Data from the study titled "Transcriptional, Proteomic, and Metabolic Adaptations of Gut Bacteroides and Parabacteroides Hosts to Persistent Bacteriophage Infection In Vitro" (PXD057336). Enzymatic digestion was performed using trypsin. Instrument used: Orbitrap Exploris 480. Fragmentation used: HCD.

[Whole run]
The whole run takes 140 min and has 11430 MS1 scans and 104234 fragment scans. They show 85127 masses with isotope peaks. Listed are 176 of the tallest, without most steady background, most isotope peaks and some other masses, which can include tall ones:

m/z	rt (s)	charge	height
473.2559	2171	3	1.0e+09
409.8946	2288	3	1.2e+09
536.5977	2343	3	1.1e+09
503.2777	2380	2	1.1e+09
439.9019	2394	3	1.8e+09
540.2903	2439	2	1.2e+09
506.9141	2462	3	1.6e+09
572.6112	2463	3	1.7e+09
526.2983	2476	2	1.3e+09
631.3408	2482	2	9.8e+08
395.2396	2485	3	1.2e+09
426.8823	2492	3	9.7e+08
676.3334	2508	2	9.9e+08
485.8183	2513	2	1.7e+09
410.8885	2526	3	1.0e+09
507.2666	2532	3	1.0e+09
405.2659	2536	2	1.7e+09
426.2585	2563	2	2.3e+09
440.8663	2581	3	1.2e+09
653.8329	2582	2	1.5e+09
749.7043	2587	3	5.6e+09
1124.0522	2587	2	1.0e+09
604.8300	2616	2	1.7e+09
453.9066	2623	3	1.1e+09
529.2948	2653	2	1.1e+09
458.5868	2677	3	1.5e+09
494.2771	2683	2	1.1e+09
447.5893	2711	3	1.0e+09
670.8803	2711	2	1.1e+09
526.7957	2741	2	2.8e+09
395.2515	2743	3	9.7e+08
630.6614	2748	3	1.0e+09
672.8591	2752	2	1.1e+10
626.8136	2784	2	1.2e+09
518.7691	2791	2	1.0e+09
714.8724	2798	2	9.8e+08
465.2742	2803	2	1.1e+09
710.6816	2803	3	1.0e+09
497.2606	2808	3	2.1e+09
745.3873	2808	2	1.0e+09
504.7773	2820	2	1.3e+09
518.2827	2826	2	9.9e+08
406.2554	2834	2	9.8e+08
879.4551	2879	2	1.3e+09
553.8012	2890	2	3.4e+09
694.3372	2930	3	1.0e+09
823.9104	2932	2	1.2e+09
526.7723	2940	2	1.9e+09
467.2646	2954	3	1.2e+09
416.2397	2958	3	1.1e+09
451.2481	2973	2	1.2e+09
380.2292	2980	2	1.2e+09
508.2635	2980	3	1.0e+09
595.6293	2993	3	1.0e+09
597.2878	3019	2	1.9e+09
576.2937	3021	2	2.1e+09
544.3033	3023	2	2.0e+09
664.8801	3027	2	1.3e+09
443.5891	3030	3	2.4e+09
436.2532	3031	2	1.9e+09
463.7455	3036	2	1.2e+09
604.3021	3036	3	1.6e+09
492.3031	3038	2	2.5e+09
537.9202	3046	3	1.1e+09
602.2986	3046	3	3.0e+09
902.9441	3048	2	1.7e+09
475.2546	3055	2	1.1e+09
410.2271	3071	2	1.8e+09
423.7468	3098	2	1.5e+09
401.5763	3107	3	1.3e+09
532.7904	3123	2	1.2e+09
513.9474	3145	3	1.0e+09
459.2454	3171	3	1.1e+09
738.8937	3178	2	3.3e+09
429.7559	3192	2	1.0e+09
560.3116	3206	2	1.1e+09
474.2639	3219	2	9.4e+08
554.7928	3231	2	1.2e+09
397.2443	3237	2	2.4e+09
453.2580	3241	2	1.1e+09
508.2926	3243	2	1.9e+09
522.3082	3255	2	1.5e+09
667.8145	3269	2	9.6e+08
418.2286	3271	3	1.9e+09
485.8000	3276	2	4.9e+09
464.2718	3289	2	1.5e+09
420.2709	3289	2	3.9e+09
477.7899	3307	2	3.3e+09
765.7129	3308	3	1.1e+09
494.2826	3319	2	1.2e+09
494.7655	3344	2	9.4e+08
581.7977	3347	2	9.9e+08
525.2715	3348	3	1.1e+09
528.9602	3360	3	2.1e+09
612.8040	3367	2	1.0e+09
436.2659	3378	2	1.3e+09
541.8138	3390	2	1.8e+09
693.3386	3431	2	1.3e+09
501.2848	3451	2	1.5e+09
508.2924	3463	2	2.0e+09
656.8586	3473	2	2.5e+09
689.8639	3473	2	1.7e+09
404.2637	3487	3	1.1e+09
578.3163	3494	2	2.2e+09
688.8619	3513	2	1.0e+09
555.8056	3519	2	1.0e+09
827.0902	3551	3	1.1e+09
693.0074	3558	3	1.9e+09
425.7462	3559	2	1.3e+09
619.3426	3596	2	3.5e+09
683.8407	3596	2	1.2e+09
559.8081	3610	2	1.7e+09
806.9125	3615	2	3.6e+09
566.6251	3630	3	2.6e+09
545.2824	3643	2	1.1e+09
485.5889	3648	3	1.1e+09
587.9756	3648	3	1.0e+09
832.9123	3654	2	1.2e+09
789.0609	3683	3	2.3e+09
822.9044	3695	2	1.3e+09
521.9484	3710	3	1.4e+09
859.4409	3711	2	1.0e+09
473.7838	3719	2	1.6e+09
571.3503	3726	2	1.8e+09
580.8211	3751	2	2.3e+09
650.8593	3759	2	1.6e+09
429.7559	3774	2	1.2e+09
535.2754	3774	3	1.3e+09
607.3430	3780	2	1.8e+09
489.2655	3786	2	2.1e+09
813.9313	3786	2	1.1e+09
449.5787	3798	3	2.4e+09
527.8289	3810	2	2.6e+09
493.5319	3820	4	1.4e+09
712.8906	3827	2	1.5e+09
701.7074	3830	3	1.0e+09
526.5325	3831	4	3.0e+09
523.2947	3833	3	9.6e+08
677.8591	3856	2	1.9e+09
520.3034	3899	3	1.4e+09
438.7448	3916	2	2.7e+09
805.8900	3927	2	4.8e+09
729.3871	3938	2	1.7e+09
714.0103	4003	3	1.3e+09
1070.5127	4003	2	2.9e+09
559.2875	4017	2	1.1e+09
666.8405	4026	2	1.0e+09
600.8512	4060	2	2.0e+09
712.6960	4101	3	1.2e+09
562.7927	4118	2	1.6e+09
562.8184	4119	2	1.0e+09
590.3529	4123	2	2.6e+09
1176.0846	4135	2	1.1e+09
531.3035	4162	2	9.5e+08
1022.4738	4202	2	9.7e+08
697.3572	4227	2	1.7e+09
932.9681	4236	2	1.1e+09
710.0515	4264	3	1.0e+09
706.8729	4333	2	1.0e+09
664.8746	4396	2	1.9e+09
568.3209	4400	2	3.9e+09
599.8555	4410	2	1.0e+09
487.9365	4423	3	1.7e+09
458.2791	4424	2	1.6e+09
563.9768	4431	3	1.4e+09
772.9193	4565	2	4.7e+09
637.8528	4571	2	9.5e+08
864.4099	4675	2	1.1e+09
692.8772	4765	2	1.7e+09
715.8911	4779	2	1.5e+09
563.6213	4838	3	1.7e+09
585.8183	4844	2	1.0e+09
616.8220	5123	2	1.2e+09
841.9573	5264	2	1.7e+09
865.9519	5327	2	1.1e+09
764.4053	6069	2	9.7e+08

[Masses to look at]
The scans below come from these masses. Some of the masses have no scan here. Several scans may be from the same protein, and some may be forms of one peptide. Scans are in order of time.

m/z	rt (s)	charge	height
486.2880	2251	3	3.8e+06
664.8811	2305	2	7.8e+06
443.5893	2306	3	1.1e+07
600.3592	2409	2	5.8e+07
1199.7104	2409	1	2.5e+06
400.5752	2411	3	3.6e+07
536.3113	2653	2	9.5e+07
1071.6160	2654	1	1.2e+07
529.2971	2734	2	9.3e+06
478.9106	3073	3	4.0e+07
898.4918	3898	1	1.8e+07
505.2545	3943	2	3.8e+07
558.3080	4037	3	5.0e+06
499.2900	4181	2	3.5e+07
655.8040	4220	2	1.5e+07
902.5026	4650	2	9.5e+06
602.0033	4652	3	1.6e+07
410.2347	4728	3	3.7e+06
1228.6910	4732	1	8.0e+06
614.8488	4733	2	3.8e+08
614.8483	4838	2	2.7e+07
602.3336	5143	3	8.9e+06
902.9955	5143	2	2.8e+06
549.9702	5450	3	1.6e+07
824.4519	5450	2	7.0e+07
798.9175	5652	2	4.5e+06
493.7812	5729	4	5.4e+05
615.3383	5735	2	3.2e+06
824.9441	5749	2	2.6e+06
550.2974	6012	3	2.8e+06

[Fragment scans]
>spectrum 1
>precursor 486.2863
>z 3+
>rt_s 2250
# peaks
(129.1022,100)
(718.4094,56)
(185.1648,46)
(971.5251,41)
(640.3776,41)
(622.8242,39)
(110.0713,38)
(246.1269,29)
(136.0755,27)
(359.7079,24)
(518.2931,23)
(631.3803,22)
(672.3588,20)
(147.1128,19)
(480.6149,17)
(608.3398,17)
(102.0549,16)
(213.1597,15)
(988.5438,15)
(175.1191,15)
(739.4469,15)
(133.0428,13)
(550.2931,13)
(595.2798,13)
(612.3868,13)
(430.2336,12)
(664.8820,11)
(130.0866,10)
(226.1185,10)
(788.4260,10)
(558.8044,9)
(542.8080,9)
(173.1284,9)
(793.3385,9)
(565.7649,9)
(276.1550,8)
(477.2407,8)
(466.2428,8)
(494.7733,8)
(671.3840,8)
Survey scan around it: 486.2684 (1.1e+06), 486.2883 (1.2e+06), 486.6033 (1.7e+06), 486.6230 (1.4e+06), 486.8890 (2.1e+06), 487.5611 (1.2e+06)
Assignments:
147.1128,y1
276.1550,y2
518.2931,y4
631.3803,y5
718.4094,y6
359.7079,y6++
988.5438,y10
494.7733,y10++
558.8044,y11++
608.3398,y12++
664.8820,y13++
640.3776,b7
739.4469,b8
129.1022,y1-H2O
130.0866,y1-NH3
550.2931,y11-NH3++
612.3868,a7
480.6149,p-NH3+++
185.1648,internal LV-CO
213.1597,internal LV
102.0549,immonium E
Best match: KLVQGGGVSLNKEK, probability 99%
Protein: Tyrosine--tRNA ligase (tyrS, A0A415NBB0, Bacteroides intestinalis)

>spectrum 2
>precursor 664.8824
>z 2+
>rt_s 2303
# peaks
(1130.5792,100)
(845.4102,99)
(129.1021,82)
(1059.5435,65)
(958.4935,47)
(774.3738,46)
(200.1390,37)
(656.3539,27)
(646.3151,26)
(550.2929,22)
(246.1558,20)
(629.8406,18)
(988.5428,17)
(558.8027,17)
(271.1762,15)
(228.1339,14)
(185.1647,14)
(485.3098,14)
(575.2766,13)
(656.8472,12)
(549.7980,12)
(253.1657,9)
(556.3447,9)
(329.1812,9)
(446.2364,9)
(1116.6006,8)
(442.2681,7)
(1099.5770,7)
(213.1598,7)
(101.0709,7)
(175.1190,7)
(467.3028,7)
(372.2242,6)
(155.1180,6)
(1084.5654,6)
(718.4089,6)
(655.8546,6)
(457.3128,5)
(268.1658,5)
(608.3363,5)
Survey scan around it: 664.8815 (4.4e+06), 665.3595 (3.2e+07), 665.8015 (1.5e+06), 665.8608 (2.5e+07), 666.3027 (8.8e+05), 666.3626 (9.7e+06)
Relative to scan 1, the neutral mass is about 128.09 Da lighter. The peaks in common include scan 1's y6, y10, y11++ and y12++.
Assignments:
718.4089,y6
988.5428,y10
1116.6006,y11
558.8027,y11++
608.3363,y12++
213.1598,b2
129.1021,y1-H2O
1099.5770,y11-NH3
549.7980,y11-H2O++
550.2929,y11-NH3++
185.1647,a2
101.0709,immonium Q
Best match: LVQGGGVSLNKEK, probability 90%
Protein: Tyrosine--tRNA ligase (tyrS, A0A415NBB0, Bacteroides intestinalis)
Another precursor seems to contribute: AKATLAQAEAEAR [z=2] - y1 175.1190, b2 200.1390, y2 246.1558, b3 271.1762, b4 372.2242, y4 446.2364, b5 485.3098, b6 556.3447, y5 575.2766, y6 646.3151, y7 774.3738, y8 845.4102, y9 958.4935, y10 1059.5435, b11 1084.5654, y11 1130.5792

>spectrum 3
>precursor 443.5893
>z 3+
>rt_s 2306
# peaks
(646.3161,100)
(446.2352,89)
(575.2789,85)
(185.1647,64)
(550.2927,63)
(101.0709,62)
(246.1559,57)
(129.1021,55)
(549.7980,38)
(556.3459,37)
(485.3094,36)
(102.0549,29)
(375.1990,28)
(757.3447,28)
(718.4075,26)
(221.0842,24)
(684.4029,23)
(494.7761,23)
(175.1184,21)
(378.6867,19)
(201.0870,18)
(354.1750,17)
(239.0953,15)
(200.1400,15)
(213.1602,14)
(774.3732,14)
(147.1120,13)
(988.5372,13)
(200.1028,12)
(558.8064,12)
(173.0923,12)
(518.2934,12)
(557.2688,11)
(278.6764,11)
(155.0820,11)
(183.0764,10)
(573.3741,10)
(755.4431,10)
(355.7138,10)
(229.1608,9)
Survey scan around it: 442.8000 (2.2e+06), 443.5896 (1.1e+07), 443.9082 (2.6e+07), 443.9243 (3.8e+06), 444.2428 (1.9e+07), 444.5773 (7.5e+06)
Same neutral mass as scan 2, in a different charge state and at about the same time. Shared peaks include scan 2's b2, y6, y10 and y11++.
Assignments:
147.1120,y1
518.2934,y4
718.4075,y6
988.5372,y10
494.7761,y10++
558.8064,y11++
213.1602,b2
129.1021,y1-H2O
549.7980,y11-H2O++
550.2927,y11-NH3++
185.1647,a2
101.0709,immonium Q
102.0549,immonium E
Best match: LVQGGGVSLNKEK, probability 90%
Protein: Tyrosine--tRNA ligase (tyrS, A0A415NBB0, Bacteroides intestinalis)
Another precursor seems to contribute: AKATLAQAEAEAR [z=3] - y1 175.1184, b2 200.1400, y2 246.1559, y3 375.1990, y4 446.2352, b5 485.3094, b6 556.3459, y5 575.2789, y6 646.3161, b7 684.4029, b8 755.4431, y7 774.3732

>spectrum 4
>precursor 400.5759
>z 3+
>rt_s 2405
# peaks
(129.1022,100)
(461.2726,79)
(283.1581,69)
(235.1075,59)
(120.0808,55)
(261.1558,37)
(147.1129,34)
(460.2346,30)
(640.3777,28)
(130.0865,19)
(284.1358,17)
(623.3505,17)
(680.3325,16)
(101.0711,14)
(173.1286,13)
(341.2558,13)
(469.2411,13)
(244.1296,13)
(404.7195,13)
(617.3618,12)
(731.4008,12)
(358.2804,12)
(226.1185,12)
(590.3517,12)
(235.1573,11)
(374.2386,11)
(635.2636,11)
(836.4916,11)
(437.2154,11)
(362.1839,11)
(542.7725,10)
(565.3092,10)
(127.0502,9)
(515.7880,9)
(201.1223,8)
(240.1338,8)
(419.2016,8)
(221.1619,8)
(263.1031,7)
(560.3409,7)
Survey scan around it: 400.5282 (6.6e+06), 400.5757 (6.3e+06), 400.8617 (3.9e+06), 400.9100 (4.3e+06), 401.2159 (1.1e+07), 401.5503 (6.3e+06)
Relative to scan 1, this peptide measures about 257.13 Da lighter. The peaks in common include scan 1's b7 and y1. Moved by the same mass: scan 1's y4 to 261.1558 (y2 here), y6 to 461.2726 (y4 here), y10 to 731.4008 (y8 here).
Assignments:
147.1129,y1
261.1558,y2
374.2386,y3
461.2726,y4
560.3409,y5
617.3618,y6
731.4008,y8
341.2558,b3
235.1573,b4++
640.3777,b7
129.1022,y1-H2O
130.0865,y1-NH3
244.1296,y2-NH3
623.3505,b7-NH3
101.0711,immonium Q
Best match: KLVQGGGVSLNK, probability 99%
Protein: Tyrosine--tRNA ligase (tyrS, A0A415NBB0, Bacteroides intestinalis)

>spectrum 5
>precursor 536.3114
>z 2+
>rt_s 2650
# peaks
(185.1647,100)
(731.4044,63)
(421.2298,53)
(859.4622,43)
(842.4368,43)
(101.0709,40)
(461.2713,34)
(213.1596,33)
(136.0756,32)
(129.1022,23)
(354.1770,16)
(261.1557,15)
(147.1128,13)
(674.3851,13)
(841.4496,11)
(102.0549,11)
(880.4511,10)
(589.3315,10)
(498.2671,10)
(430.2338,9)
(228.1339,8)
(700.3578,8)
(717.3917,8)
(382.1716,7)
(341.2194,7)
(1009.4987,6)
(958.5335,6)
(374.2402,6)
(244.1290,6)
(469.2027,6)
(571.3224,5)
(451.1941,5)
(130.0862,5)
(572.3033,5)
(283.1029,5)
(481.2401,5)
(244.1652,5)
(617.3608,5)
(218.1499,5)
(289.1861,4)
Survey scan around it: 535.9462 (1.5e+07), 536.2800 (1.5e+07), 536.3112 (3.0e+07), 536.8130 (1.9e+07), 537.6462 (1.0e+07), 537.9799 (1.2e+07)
Compared with scan 4, the neutral mass is about 128.10 Da lighter. Recurring here: scan 4's y1, y2, y3, y4, y6 and y8. Moved by the same mass: scan 4's b3 to 213.1596 (b2 here).
Assignments:
147.1128,y1
261.1557,y2
374.2402,y3
461.2713,y4
617.3608,y6
674.3851,y7
731.4044,y8
859.4622,y9
430.2338,y9++
958.5335,y10
213.1596,b2
341.2194,b3
129.1022,y1-H2O
130.0862,y1-NH3
244.1290,y2-NH3
841.4496,y9-H2O
842.4368,y9-NH3
421.2298,y9-H2O++
185.1647,a2
228.1339,internal VQ
101.0709,immonium Q
Best match: LVQGGGVSLNK, probability 99%
Protein: Tyrosine--tRNA ligase (tyrS, A0A415NBB0, Bacteroides intestinalis)
Another precursor seems to contribute: IVGNNVEYQQTAAAK [z=3] - y2 218.1499, y3 289.1861, b5 498.2671, y6 589.3315, y7 717.3917, y8 880.4511, y9 1009.4987

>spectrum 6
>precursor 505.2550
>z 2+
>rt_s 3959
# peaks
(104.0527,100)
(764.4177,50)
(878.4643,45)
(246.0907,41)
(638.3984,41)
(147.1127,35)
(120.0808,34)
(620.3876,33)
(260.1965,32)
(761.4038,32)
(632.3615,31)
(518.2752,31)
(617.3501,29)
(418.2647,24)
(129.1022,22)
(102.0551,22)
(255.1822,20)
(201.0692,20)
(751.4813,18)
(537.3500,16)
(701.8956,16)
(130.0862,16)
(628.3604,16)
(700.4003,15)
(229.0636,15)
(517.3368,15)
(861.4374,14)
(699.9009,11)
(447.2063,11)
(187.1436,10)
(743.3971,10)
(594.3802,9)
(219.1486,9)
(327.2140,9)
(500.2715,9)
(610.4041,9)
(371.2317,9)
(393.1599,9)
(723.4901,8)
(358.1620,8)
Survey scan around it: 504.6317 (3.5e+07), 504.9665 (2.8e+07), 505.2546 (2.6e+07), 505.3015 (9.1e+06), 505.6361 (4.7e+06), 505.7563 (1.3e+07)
Assignments:
147.1127,y1
260.1965,y2
617.3501,y5
764.4177,y6
878.4643,y7
246.0907,b2
393.1599,b3
129.1022,y1-H2O
130.0862,y1-NH3
371.2317,y3-H2O
500.2715,y4-H2O
861.4374,y7-NH3
229.0636,b2-NH3
358.1620,internal VEE
102.0551,immonium E
104.0527,immonium M
120.0808,immonium F
Best match: MNFVEELK, probability 99%
Protein: Tyrosine--tRNA ligase (tyrS, A0A415NBB0, Bacteroides intestinalis)
Another precursor seems to contribute: IGRPITLEDVSAIK [z=3] - b3 327.2140, y4 418.2647, y5 517.3368, b5 537.3500, y6 632.3615, b6 638.3984, b7 751.4813, y7 761.4038

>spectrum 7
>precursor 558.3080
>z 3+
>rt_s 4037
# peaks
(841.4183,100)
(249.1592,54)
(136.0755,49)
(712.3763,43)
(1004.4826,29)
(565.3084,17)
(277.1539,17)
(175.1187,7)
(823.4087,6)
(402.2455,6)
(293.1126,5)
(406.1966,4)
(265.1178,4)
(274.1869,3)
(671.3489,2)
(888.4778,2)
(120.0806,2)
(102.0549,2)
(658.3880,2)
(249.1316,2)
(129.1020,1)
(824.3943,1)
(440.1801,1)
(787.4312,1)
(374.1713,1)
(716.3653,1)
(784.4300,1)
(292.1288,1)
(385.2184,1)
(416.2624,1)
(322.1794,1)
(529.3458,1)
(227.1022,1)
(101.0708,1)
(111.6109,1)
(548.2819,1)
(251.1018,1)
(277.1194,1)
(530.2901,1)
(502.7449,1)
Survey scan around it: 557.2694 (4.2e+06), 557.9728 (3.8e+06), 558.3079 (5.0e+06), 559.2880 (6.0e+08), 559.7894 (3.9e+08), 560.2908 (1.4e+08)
Assignments:
175.1187,y1
416.2624,y3
529.3458,y4
658.3880,y5
787.4312,y6
888.4778,y7
671.3489,b6
784.4300,b7
101.0708,immonium Q
102.0549,immonium E
Best match: SAERNLLTEEILQR with an M+1 precursor, probability 90%
Protein: Tyrosine--tRNA ligase (tyrS, A0A415NBB0, Bacteroides intestinalis)

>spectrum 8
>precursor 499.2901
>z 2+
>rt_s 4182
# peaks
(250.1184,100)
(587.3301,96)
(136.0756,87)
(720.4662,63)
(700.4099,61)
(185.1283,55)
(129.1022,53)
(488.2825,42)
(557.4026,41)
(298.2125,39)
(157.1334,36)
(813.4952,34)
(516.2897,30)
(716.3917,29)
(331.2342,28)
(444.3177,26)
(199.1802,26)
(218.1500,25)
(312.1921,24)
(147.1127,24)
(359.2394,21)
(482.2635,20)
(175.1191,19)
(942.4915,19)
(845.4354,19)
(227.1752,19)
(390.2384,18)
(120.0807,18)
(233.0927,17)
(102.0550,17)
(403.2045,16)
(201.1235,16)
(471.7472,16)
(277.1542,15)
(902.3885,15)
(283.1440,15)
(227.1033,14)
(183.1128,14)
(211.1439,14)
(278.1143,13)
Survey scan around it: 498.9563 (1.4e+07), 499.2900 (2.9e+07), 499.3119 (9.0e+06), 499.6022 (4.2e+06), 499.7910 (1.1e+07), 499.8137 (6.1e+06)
Assignments:
147.1127,y1
218.1500,y2
331.2342,y3
444.3177,y4
557.4026,y5
720.4662,y6
278.1143,b2
129.1022,y1-H2O
201.1235,y2-NH3
250.1184,a2
298.2125,internal IIA
390.2384,internal YLI
136.0756,immonium Y
Best match: NYYLIIAK, probability 75%; alternatively NYYLLIAK, probability 25%
Mass alone cannot separate the I and L versions.
Protein: Tyrosine--tRNA ligase (tyrS, A0A415NBB0, Bacteroides intestinalis)
Another precursor seems to contribute: KIPLTPEEVEALR [z=3] - y1 175.1191, y3 359.2394, y4 488.2825, y6 716.3917, y7 845.4354, y8 942.4915

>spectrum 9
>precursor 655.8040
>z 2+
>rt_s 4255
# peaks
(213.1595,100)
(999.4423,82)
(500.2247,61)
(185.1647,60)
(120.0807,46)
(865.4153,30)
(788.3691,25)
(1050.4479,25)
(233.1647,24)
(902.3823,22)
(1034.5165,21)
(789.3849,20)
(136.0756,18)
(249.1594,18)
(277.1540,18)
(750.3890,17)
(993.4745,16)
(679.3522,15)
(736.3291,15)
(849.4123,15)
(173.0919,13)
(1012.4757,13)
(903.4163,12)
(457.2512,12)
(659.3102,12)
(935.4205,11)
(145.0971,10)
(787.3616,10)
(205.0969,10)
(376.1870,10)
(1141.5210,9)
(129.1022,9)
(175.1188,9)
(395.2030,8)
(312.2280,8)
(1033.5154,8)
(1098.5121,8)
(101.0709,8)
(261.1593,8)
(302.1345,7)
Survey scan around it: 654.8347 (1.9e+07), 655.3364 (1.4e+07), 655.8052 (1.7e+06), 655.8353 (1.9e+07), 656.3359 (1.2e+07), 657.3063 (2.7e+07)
Assignments:
175.1188,y1
457.2512,y4
659.3102,y6
935.4205,y8
1050.4479,y9
261.1593,b2
376.1870,b3
233.1647,a2
120.0807,immonium F
Best match: FLDFESDAPNR, probability 99%
Protein: Tyrosine--tRNA ligase (tyrS, A0A415NBB0, Bacteroides intestinalis)

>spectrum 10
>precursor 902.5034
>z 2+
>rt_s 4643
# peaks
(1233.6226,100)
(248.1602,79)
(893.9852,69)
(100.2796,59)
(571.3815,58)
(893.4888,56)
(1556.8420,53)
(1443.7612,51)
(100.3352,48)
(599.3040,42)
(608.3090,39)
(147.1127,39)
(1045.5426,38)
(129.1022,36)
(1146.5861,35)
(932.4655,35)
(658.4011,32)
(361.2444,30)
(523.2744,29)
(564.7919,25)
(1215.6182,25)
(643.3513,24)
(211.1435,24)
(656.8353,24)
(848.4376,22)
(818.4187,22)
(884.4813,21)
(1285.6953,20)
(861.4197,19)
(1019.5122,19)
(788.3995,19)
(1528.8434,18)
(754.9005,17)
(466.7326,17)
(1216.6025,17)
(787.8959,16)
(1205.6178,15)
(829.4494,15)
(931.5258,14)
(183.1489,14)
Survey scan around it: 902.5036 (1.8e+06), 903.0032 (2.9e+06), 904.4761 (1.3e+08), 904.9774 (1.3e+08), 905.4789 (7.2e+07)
Assignments:
147.1127,y1
248.1602,y2
361.2444,y3
571.3815,y5
861.4197,b8
932.4655,b9
466.7326,b9++
1045.5426,b10
523.2744,b10++
1146.5861,b11
1233.6226,b12
1443.7612,b14
1556.8420,b15
829.4494,b16++
129.1022,y1-H2O
1528.8434,y15-H2O
564.7919,b11-H2O++
1215.6182,b12-H2O
1216.6025,b12-NH3
608.3090,b12-H2O++
656.8353,b13-H2O++
893.4888,p-H2O++
893.9852,p-NH3++
183.1489,internal PL-CO
211.1435,internal PL
Best match: RTNGGEVFALTSPLITK, probability 99%
Protein: Tyrosine--tRNA ligase (tyrS, A0A415NBB0, Bacteroides intestinalis)

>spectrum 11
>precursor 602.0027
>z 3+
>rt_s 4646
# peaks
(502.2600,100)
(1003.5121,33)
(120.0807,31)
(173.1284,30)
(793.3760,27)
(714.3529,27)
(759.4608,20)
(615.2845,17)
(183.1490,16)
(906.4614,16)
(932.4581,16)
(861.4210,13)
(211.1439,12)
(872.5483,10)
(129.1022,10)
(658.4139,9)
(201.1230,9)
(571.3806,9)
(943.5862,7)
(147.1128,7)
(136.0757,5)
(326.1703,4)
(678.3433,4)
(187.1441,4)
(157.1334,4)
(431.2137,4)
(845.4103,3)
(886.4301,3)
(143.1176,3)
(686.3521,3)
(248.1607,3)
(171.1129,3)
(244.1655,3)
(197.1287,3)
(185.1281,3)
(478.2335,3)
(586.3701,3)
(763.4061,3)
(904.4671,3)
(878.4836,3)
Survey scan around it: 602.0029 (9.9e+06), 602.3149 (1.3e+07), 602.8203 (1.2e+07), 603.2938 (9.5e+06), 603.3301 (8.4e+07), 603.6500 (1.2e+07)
Same neutral mass as scan 10, at another charge and at about the same time. The peaks in common include that scan's b8, b9, y1, y2 and y5.
Assignments:
147.1128,y1
248.1607,y2
571.3806,y5
658.4139,y6
759.4608,y7
872.5483,y8
943.5862,y9
615.2845,b6
714.3529,b7
861.4210,b8
431.2137,b8++
932.4581,b9
129.1022,y1-H2O
904.4671,a9
120.0807,immonium F
Best match: RTNGGEVFALTSPLITK, probability 99%
Protein: Tyrosine--tRNA ligase (tyrS, A0A415NBB0, Bacteroides intestinalis)
Another precursor seems to contribute: SLPLDSIMAEK [z=2] - b2 201.1230, y4 478.2335, y7 793.3760, y8 906.4614, y9 1003.5121

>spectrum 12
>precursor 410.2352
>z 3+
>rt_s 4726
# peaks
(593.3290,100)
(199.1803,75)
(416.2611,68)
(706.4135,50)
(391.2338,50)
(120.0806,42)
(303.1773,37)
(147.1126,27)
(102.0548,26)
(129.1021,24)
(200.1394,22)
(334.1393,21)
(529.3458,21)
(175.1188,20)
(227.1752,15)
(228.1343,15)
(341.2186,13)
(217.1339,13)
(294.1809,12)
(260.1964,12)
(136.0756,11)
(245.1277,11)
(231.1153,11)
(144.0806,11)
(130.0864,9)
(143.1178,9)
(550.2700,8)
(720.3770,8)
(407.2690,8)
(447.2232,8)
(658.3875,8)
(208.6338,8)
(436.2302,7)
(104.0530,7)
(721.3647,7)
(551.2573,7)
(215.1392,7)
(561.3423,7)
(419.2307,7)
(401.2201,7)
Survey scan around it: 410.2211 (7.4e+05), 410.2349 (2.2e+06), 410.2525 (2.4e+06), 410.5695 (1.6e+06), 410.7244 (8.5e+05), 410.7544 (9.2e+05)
Assignments:
175.1188,y1
303.1773,y2
416.2611,y3
208.6338,y3++
529.3458,y4
658.3875,y5
228.1343,b2
341.2186,b3
436.2302,y7-NH3++
200.1394,a2
102.0548,immonium E
Best match: NLLTEEILQR, probability 99%
Protein: Tyrosine--tRNA ligase (tyrS, A0A415NBB0, Bacteroides intestinalis)

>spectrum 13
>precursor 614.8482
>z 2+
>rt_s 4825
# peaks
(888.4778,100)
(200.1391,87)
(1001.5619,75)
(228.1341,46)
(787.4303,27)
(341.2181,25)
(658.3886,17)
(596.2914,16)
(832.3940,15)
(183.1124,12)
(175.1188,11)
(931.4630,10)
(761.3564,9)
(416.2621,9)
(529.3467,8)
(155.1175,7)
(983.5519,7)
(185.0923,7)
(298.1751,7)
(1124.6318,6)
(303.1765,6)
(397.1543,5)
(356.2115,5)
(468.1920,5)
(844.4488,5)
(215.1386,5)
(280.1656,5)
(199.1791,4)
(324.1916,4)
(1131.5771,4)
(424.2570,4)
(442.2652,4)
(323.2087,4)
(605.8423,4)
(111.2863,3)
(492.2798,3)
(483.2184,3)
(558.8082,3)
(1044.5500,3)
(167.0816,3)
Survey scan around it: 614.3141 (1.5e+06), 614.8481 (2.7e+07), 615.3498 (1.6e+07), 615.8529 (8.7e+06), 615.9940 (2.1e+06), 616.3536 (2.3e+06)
The same neutral mass as scan 12, at another charge, but 2 min later. Recurring here: that scan's b2, b3, y1, y2, y3, y4 and y5.
Assignments:
175.1188,y1
303.1765,y2
416.2621,y3
529.3467,y4
658.3886,y5
787.4303,y6
888.4778,y7
1001.5619,y8
228.1341,b2
341.2181,b3
442.2652,b4
983.5519,y8-H2O
492.2798,y8-H2O++
323.2087,b3-H2O
324.1916,b3-NH3
424.2570,b4-H2O
200.1391,a2
605.8423,p-H2O++
215.1386,internal LT
Best match: NLLTEEILQR, probability 99%
Protein: Tyrosine--tRNA ligase (tyrS, A0A415NBB0, Bacteroides intestinalis)

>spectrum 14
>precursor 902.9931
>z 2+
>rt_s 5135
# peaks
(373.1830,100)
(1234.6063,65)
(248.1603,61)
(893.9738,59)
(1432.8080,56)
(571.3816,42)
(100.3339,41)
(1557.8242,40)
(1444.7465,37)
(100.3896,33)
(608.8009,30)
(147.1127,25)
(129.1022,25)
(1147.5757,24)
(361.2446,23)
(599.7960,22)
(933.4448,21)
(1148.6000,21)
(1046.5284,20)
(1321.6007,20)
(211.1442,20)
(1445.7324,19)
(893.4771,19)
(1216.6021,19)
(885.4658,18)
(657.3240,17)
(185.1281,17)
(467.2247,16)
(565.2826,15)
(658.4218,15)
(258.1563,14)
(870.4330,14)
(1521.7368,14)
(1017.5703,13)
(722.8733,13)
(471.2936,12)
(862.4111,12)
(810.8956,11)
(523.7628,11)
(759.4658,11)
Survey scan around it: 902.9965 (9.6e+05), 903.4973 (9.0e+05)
Against scan 10, the neutral mass is about 0.98 Da heavier. Recurring here: that scan's y1, y2, y3 and y5. Shifted by that mass, divided by the ion's charge: that scan's b8 to 862.4111, b9 to 933.4448, b9++ to 467.2247, b10 to 1046.5284, b10++ to 523.7628.
Assignments:
147.1127,y1
248.1603,y2
361.2446,y3
571.3816,y5
759.4658,y7
1432.8080,y14
258.1563,b2
373.1830,b3
862.4111,b8
933.4448,b9
467.2247,b9++
1046.5284,b10
523.7628,b10++
1147.5757,b11
1234.6063,b12
1444.7465,b14
722.8733,b14++
1557.8242,b15
129.1022,y1-H2O
565.2826,b11-H2O++
1216.6021,b12-H2O
608.8009,b12-H2O++
657.3240,b13-H2O++
185.1281,internal AL
211.1442,internal PL
Best match: RTN[+0.9840]GGEVFALTSPLITK, probability 99%
Protein: Tyrosine--tRNA ligase (tyrS, A0A415NBB0, Bacteroides intestinalis)

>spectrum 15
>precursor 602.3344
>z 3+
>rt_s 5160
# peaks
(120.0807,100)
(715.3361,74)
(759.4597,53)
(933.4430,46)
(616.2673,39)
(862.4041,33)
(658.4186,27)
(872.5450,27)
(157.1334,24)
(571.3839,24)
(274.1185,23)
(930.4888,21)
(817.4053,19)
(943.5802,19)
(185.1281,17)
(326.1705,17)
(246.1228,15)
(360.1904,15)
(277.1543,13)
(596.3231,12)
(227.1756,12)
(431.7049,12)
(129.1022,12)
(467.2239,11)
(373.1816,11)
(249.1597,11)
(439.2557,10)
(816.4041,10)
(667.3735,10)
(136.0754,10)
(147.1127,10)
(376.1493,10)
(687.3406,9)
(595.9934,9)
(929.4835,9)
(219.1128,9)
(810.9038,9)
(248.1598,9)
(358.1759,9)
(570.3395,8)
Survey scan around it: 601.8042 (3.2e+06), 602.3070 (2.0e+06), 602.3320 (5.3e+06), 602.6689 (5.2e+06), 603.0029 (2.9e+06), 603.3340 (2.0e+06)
Same neutral mass as scan 14, at another charge and at about the same time. The peaks in common include that scan's b3, b8, b9, b9++, y1, y2, y5 and y7.
Assignments:
147.1127,y1
248.1598,y2
571.3839,y5
658.4186,y6
759.4597,y7
872.5450,y8
943.5802,y9
373.1816,b3
616.2673,b6
715.3361,b7
358.1759,b7++
862.4041,b8
431.7049,b8++
933.4430,b9
467.2239,b9++
129.1022,y1-H2O
687.3406,a7
596.3231,p-H2O+++
157.1334,internal AL-CO
185.1281,internal AL
219.1128,internal FA
227.1756,internal LI
120.0807,immonium F
Best match: RTN[+0.9840]GGEVFALTSPLITK, probability 95%
Protein: Tyrosine--tRNA ligase (tyrS, A0A415NBB0, Bacteroides intestinalis)

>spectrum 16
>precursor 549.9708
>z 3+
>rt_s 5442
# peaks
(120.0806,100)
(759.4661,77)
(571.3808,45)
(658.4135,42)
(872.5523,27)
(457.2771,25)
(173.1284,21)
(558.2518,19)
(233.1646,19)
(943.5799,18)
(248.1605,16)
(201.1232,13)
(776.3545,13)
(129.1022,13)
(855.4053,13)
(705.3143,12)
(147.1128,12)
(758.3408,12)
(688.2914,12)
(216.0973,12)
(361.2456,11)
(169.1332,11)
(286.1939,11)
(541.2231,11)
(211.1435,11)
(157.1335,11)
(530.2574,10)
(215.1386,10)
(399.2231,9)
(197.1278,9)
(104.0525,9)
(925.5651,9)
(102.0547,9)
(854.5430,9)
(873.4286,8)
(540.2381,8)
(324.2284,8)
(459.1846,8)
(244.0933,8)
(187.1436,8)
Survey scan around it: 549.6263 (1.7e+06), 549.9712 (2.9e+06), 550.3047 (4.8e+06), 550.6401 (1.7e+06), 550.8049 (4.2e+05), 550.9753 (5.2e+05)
Against scan 11, this peptide measures about 156.10 Da lighter. The peaks in common include that scan's y1, y2, y5, y6, y7, y8 and y9. Shifted by that mass: scan 11's b6 to 459.1846 (b5 here), b7 to 558.2518 (b6 here), b8 to 705.3143 (b7 here), b9 to 776.3545 (b8 here).
Assignments:
147.1128,y1
248.1605,y2
361.2456,y3
571.3808,y5
286.1939,y5++
658.4135,y6
759.4661,y7
872.5523,y8
943.5799,y9
216.0973,b2
459.1846,b5
558.2518,b6
705.3143,b7
776.3545,b8
129.1022,y1-H2O
854.5430,y8-H2O
925.5651,y9-H2O
540.2381,b6-H2O
541.2231,b6-NH3
688.2914,b7-NH3
758.3408,b8-H2O
530.2574,a6
187.1436,internal LT-CO
197.1278,internal LT-H2O
211.1435,internal PL
215.1386,internal LT
244.0933,internal GGE
324.2284,internal PLI
399.2231,internal LTSP
102.0547,immonium E
120.0806,immonium F
Best match: TNGGEVFALTSPLITK, probability 99%
Protein: Tyrosine--tRNA ligase (tyrS, A0A415NBB0, Bacteroides intestinalis)

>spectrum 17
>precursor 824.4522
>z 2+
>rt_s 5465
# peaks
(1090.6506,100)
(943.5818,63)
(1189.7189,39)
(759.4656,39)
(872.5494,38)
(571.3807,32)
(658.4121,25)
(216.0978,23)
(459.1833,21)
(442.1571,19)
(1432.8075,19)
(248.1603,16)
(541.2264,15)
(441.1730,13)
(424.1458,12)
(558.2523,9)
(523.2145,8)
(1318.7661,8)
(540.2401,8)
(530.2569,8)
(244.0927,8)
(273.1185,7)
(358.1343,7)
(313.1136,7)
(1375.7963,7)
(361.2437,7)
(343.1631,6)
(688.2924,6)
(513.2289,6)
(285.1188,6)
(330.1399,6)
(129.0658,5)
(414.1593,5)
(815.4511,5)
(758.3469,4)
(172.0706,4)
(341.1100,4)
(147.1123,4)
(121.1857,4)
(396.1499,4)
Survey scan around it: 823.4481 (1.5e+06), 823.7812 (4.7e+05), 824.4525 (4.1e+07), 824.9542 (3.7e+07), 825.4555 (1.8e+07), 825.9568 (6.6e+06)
The same neutral mass as scan 16, at another charge and at about the same time. The peaks in common include scan 16's y1, y2, y3, y5, y6, y7, y8 and y9.
Assignments:
147.1123,y1
248.1603,y2
361.2437,y3
571.3807,y5
658.4121,y6
759.4656,y7
872.5494,y8
943.5818,y9
1090.6506,y10
1189.7189,y11
1318.7661,y12
1375.7963,y13
1432.8075,y14
216.0978,b2
273.1185,b3
330.1399,b4
459.1833,b5
558.2523,b6
313.1136,b4-NH3
441.1730,b5-H2O
442.1571,b5-NH3
540.2401,b6-H2O
541.2264,b6-NH3
688.2924,b7-NH3
758.3469,b8-H2O
530.2569,a6
815.4511,p-H2O++
172.0706,internal NG
244.0927,internal GGE
343.1631,internal GGEV
358.1343,internal NGGE
Best match: TNGGEVFALTSPLITK, probability 99%
Protein: Tyrosine--tRNA ligase (tyrS, A0A415NBB0, Bacteroides intestinalis)

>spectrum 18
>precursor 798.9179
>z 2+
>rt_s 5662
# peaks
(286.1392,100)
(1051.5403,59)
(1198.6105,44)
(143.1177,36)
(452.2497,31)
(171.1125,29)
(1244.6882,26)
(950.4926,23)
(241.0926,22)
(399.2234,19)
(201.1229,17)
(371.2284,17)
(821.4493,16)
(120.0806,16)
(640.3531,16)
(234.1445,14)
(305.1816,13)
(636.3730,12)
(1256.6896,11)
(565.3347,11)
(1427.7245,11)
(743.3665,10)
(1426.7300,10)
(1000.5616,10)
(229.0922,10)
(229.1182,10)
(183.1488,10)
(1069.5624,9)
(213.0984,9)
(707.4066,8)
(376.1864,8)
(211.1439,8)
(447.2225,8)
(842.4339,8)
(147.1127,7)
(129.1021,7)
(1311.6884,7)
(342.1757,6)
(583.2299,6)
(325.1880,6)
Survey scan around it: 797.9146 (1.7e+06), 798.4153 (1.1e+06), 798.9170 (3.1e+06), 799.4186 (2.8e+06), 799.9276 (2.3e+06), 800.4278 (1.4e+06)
Assignments:
147.1127,y1
234.1445,y2
305.1816,y3
452.2497,y4
565.3347,y5
636.3730,y6
707.4066,y7
821.4493,y8
950.4926,y9
1051.5403,y10
1198.6105,y11
1311.6884,y12
1426.7300,y13
171.1125,b2
286.1392,b3
399.2234,b4
129.1021,y1-H2O
143.1177,a2
371.2284,a4
201.1229,internal DL-CO
229.1182,internal DL
376.1864,internal DLF
120.0806,immonium F
1427.7245,y13 isotope
Best match: AVDLFTENAAIFASK, probability 99%
Protein: Tyrosine--tRNA ligase (tyrS, A0A415NBB0, Bacteroides intestinalis)

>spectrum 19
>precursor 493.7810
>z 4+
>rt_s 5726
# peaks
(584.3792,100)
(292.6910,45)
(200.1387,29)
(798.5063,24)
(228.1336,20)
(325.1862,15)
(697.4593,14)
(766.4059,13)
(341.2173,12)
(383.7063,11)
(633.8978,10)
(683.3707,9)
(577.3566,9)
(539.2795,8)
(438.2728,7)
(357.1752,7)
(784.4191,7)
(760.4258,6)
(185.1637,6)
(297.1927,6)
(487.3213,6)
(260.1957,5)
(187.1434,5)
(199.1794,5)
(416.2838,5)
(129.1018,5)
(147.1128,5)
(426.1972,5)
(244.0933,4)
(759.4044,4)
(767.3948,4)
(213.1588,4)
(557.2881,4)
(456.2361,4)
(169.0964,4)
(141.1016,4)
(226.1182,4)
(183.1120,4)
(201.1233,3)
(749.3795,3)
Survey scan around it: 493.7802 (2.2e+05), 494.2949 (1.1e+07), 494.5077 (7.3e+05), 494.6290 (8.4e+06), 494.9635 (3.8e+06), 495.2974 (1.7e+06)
Assignments: -
Best match: no confident match
Several fragments fit a peptide of similar m/z: NLIDQVTIPAGVLK [z=3] - y1 147.1128, b2 228.1336, y2 260.1957, b3 341.2173, y4 416.2838, y5 487.3213, y6 584.3792, b6 683.3707, y7 697.4593, b7 784.4191, y8 798.5063

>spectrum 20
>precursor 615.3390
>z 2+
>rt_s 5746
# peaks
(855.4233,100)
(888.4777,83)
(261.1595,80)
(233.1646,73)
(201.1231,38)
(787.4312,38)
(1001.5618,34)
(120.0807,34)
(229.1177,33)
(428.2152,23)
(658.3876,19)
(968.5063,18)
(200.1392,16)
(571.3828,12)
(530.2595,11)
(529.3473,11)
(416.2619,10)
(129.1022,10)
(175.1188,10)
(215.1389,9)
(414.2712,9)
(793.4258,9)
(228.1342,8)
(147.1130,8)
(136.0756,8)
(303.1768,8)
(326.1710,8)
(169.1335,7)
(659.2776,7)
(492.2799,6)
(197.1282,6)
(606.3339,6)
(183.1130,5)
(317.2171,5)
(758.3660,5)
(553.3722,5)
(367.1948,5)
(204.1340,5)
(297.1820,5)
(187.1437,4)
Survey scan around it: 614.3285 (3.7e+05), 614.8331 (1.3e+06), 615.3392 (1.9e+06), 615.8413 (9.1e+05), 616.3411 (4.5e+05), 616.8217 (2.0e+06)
Relative to scan 12, the neutral mass is about 0.98 Da heavier. Recurring here: scan 12's y1, y2, y3, y4 and y5. Moved by the same mass: that scan's b2 to 229.1177.
Assignments:
175.1188,y1
303.1768,y2
416.2619,y3
529.3473,y4
658.3876,y5
787.4312,y6
888.4777,y7
1001.5618,y8
229.1177,b2
492.2799,y8-H2O++
201.1231,a2
606.3339,p-H2O++
Best match: N[+0.9840]LLTEEILQR, probability 98%
Protein: Tyrosine--tRNA ligase (tyrS, A0A415NBB0, Bacteroides intestinalis)

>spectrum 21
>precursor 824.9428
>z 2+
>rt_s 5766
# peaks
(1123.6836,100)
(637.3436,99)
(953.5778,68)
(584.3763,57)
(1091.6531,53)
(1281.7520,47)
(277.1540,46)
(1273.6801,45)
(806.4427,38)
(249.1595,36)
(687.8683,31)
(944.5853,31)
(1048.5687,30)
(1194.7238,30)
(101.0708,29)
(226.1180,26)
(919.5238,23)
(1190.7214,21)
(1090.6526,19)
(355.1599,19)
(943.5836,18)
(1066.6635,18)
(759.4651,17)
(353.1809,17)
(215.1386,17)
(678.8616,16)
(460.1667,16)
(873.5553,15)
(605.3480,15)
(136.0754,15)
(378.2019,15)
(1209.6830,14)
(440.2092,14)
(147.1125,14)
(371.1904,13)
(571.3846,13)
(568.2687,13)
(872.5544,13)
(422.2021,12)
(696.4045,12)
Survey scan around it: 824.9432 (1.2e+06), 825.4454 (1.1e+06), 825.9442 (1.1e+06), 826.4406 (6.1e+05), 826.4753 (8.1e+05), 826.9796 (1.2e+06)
Against scan 16, this peptide measures about 0.98 Da heavier. Shared peaks include scan 16's y1, y5, y7, y8 and y9. Shifted by that mass: scan 16's b5 to 460.1667.
Assignments:
147.1125,y1
571.3846,y5
759.4651,y7
872.5544,y8
943.5836,y9
1090.6526,y10
460.1667,b5
Best match: TN[+0.9840]GGEVFALTSPLITK, probability 85%
Protein: Tyrosine--tRNA ligase (tyrS, A0A415NBB0, Bacteroides intestinalis)

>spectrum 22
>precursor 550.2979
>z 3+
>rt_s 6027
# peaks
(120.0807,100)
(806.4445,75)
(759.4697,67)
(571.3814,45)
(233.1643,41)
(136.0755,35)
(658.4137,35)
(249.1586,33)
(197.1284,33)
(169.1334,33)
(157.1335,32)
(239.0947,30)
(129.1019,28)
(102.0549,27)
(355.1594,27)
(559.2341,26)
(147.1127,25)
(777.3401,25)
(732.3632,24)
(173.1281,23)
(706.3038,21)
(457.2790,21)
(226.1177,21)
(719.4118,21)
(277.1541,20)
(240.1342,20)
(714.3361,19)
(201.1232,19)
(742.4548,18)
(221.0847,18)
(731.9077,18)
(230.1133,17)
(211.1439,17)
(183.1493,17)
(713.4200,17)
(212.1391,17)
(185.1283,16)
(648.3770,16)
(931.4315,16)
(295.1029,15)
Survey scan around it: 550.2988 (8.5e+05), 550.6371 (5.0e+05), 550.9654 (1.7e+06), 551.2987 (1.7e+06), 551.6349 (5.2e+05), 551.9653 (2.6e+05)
Against scan 16, this peptide measures about 0.98 Da heavier. Recurring here: scan 16's y1, y5 and y6. Shifted by that mass: that scan's b6 to 559.2341, b7 to 706.3038, b8 to 777.3401.
Assignments:
147.1127,y1
571.3814,y5
658.4137,y6
559.2341,b6
706.3038,b7
777.3401,b8
129.1019,y1-H2O
102.0549,immonium E
120.0807,immonium F
Best match: TN[+0.9840]GGEVFALTSPLITK, probability 85%
Protein: Tyrosine--tRNA ligase (tyrS, A0A415NBB0, Bacteroides intestinalis)

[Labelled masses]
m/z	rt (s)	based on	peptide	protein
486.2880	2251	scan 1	KLVQGGGVSLNKEK	tyrS
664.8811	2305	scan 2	LVQGGGVSLNKEK	tyrS
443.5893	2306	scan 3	LVQGGGVSLNKEK	tyrS
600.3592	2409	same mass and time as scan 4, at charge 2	KLVQGGGVSLNK	tyrS
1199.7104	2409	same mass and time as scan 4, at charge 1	KLVQGGGVSLNK	tyrS
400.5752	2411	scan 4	KLVQGGGVSLNK	tyrS
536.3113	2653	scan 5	LVQGGGVSLNK	tyrS
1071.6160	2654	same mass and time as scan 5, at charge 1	LVQGGGVSLNK	tyrS
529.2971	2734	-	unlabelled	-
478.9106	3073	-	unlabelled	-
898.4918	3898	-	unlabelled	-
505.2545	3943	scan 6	MNFVEELK	tyrS
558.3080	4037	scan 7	SAERNLLTEEILQR with an M+1 precursor	tyrS
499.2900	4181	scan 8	NYYLIIAK (I or L uncertain)	tyrS
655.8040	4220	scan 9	FLDFESDAPNR	tyrS
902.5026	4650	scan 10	RTNGGEVFALTSPLITK	tyrS
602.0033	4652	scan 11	RTNGGEVFALTSPLITK	tyrS
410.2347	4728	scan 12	NLLTEEILQR	tyrS
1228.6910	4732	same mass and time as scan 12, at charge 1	NLLTEEILQR	tyrS
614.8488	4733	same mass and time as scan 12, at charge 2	NLLTEEILQR	tyrS
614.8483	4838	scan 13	NLLTEEILQR	tyrS
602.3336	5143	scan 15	RTN[+0.9840]GGEVFALTSPLITK	tyrS
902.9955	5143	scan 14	RTN[+0.9840]GGEVFALTSPLITK	tyrS
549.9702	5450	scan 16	TNGGEVFALTSPLITK	tyrS
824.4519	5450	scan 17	TNGGEVFALTSPLITK	tyrS
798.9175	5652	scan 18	AVDLFTENAAIFASK	tyrS
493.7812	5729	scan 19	unlabelled	-
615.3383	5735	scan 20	N[+0.9840]LLTEEILQR	tyrS
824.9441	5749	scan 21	TN[+0.9840]GGEVFALTSPLITK	tyrS
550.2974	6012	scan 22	TN[+0.9840]GGEVFALTSPLITK	tyrS

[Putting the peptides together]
- Scans 1, 2, 3, 4, 5, 6, 7, 8, 9, 10, 11, 12, 13, 14, 15, 16, 17, 18, 20, 21 and 22: 12 peptides of Tyrosine--tRNA ligase (tyrS, A0A415NBB0, Bacteroides intestinalis). These scans cover residues 1-8, 81-94, 106-116, 211-227, 364-378, 383-396 and 423-430 of its 430 residues.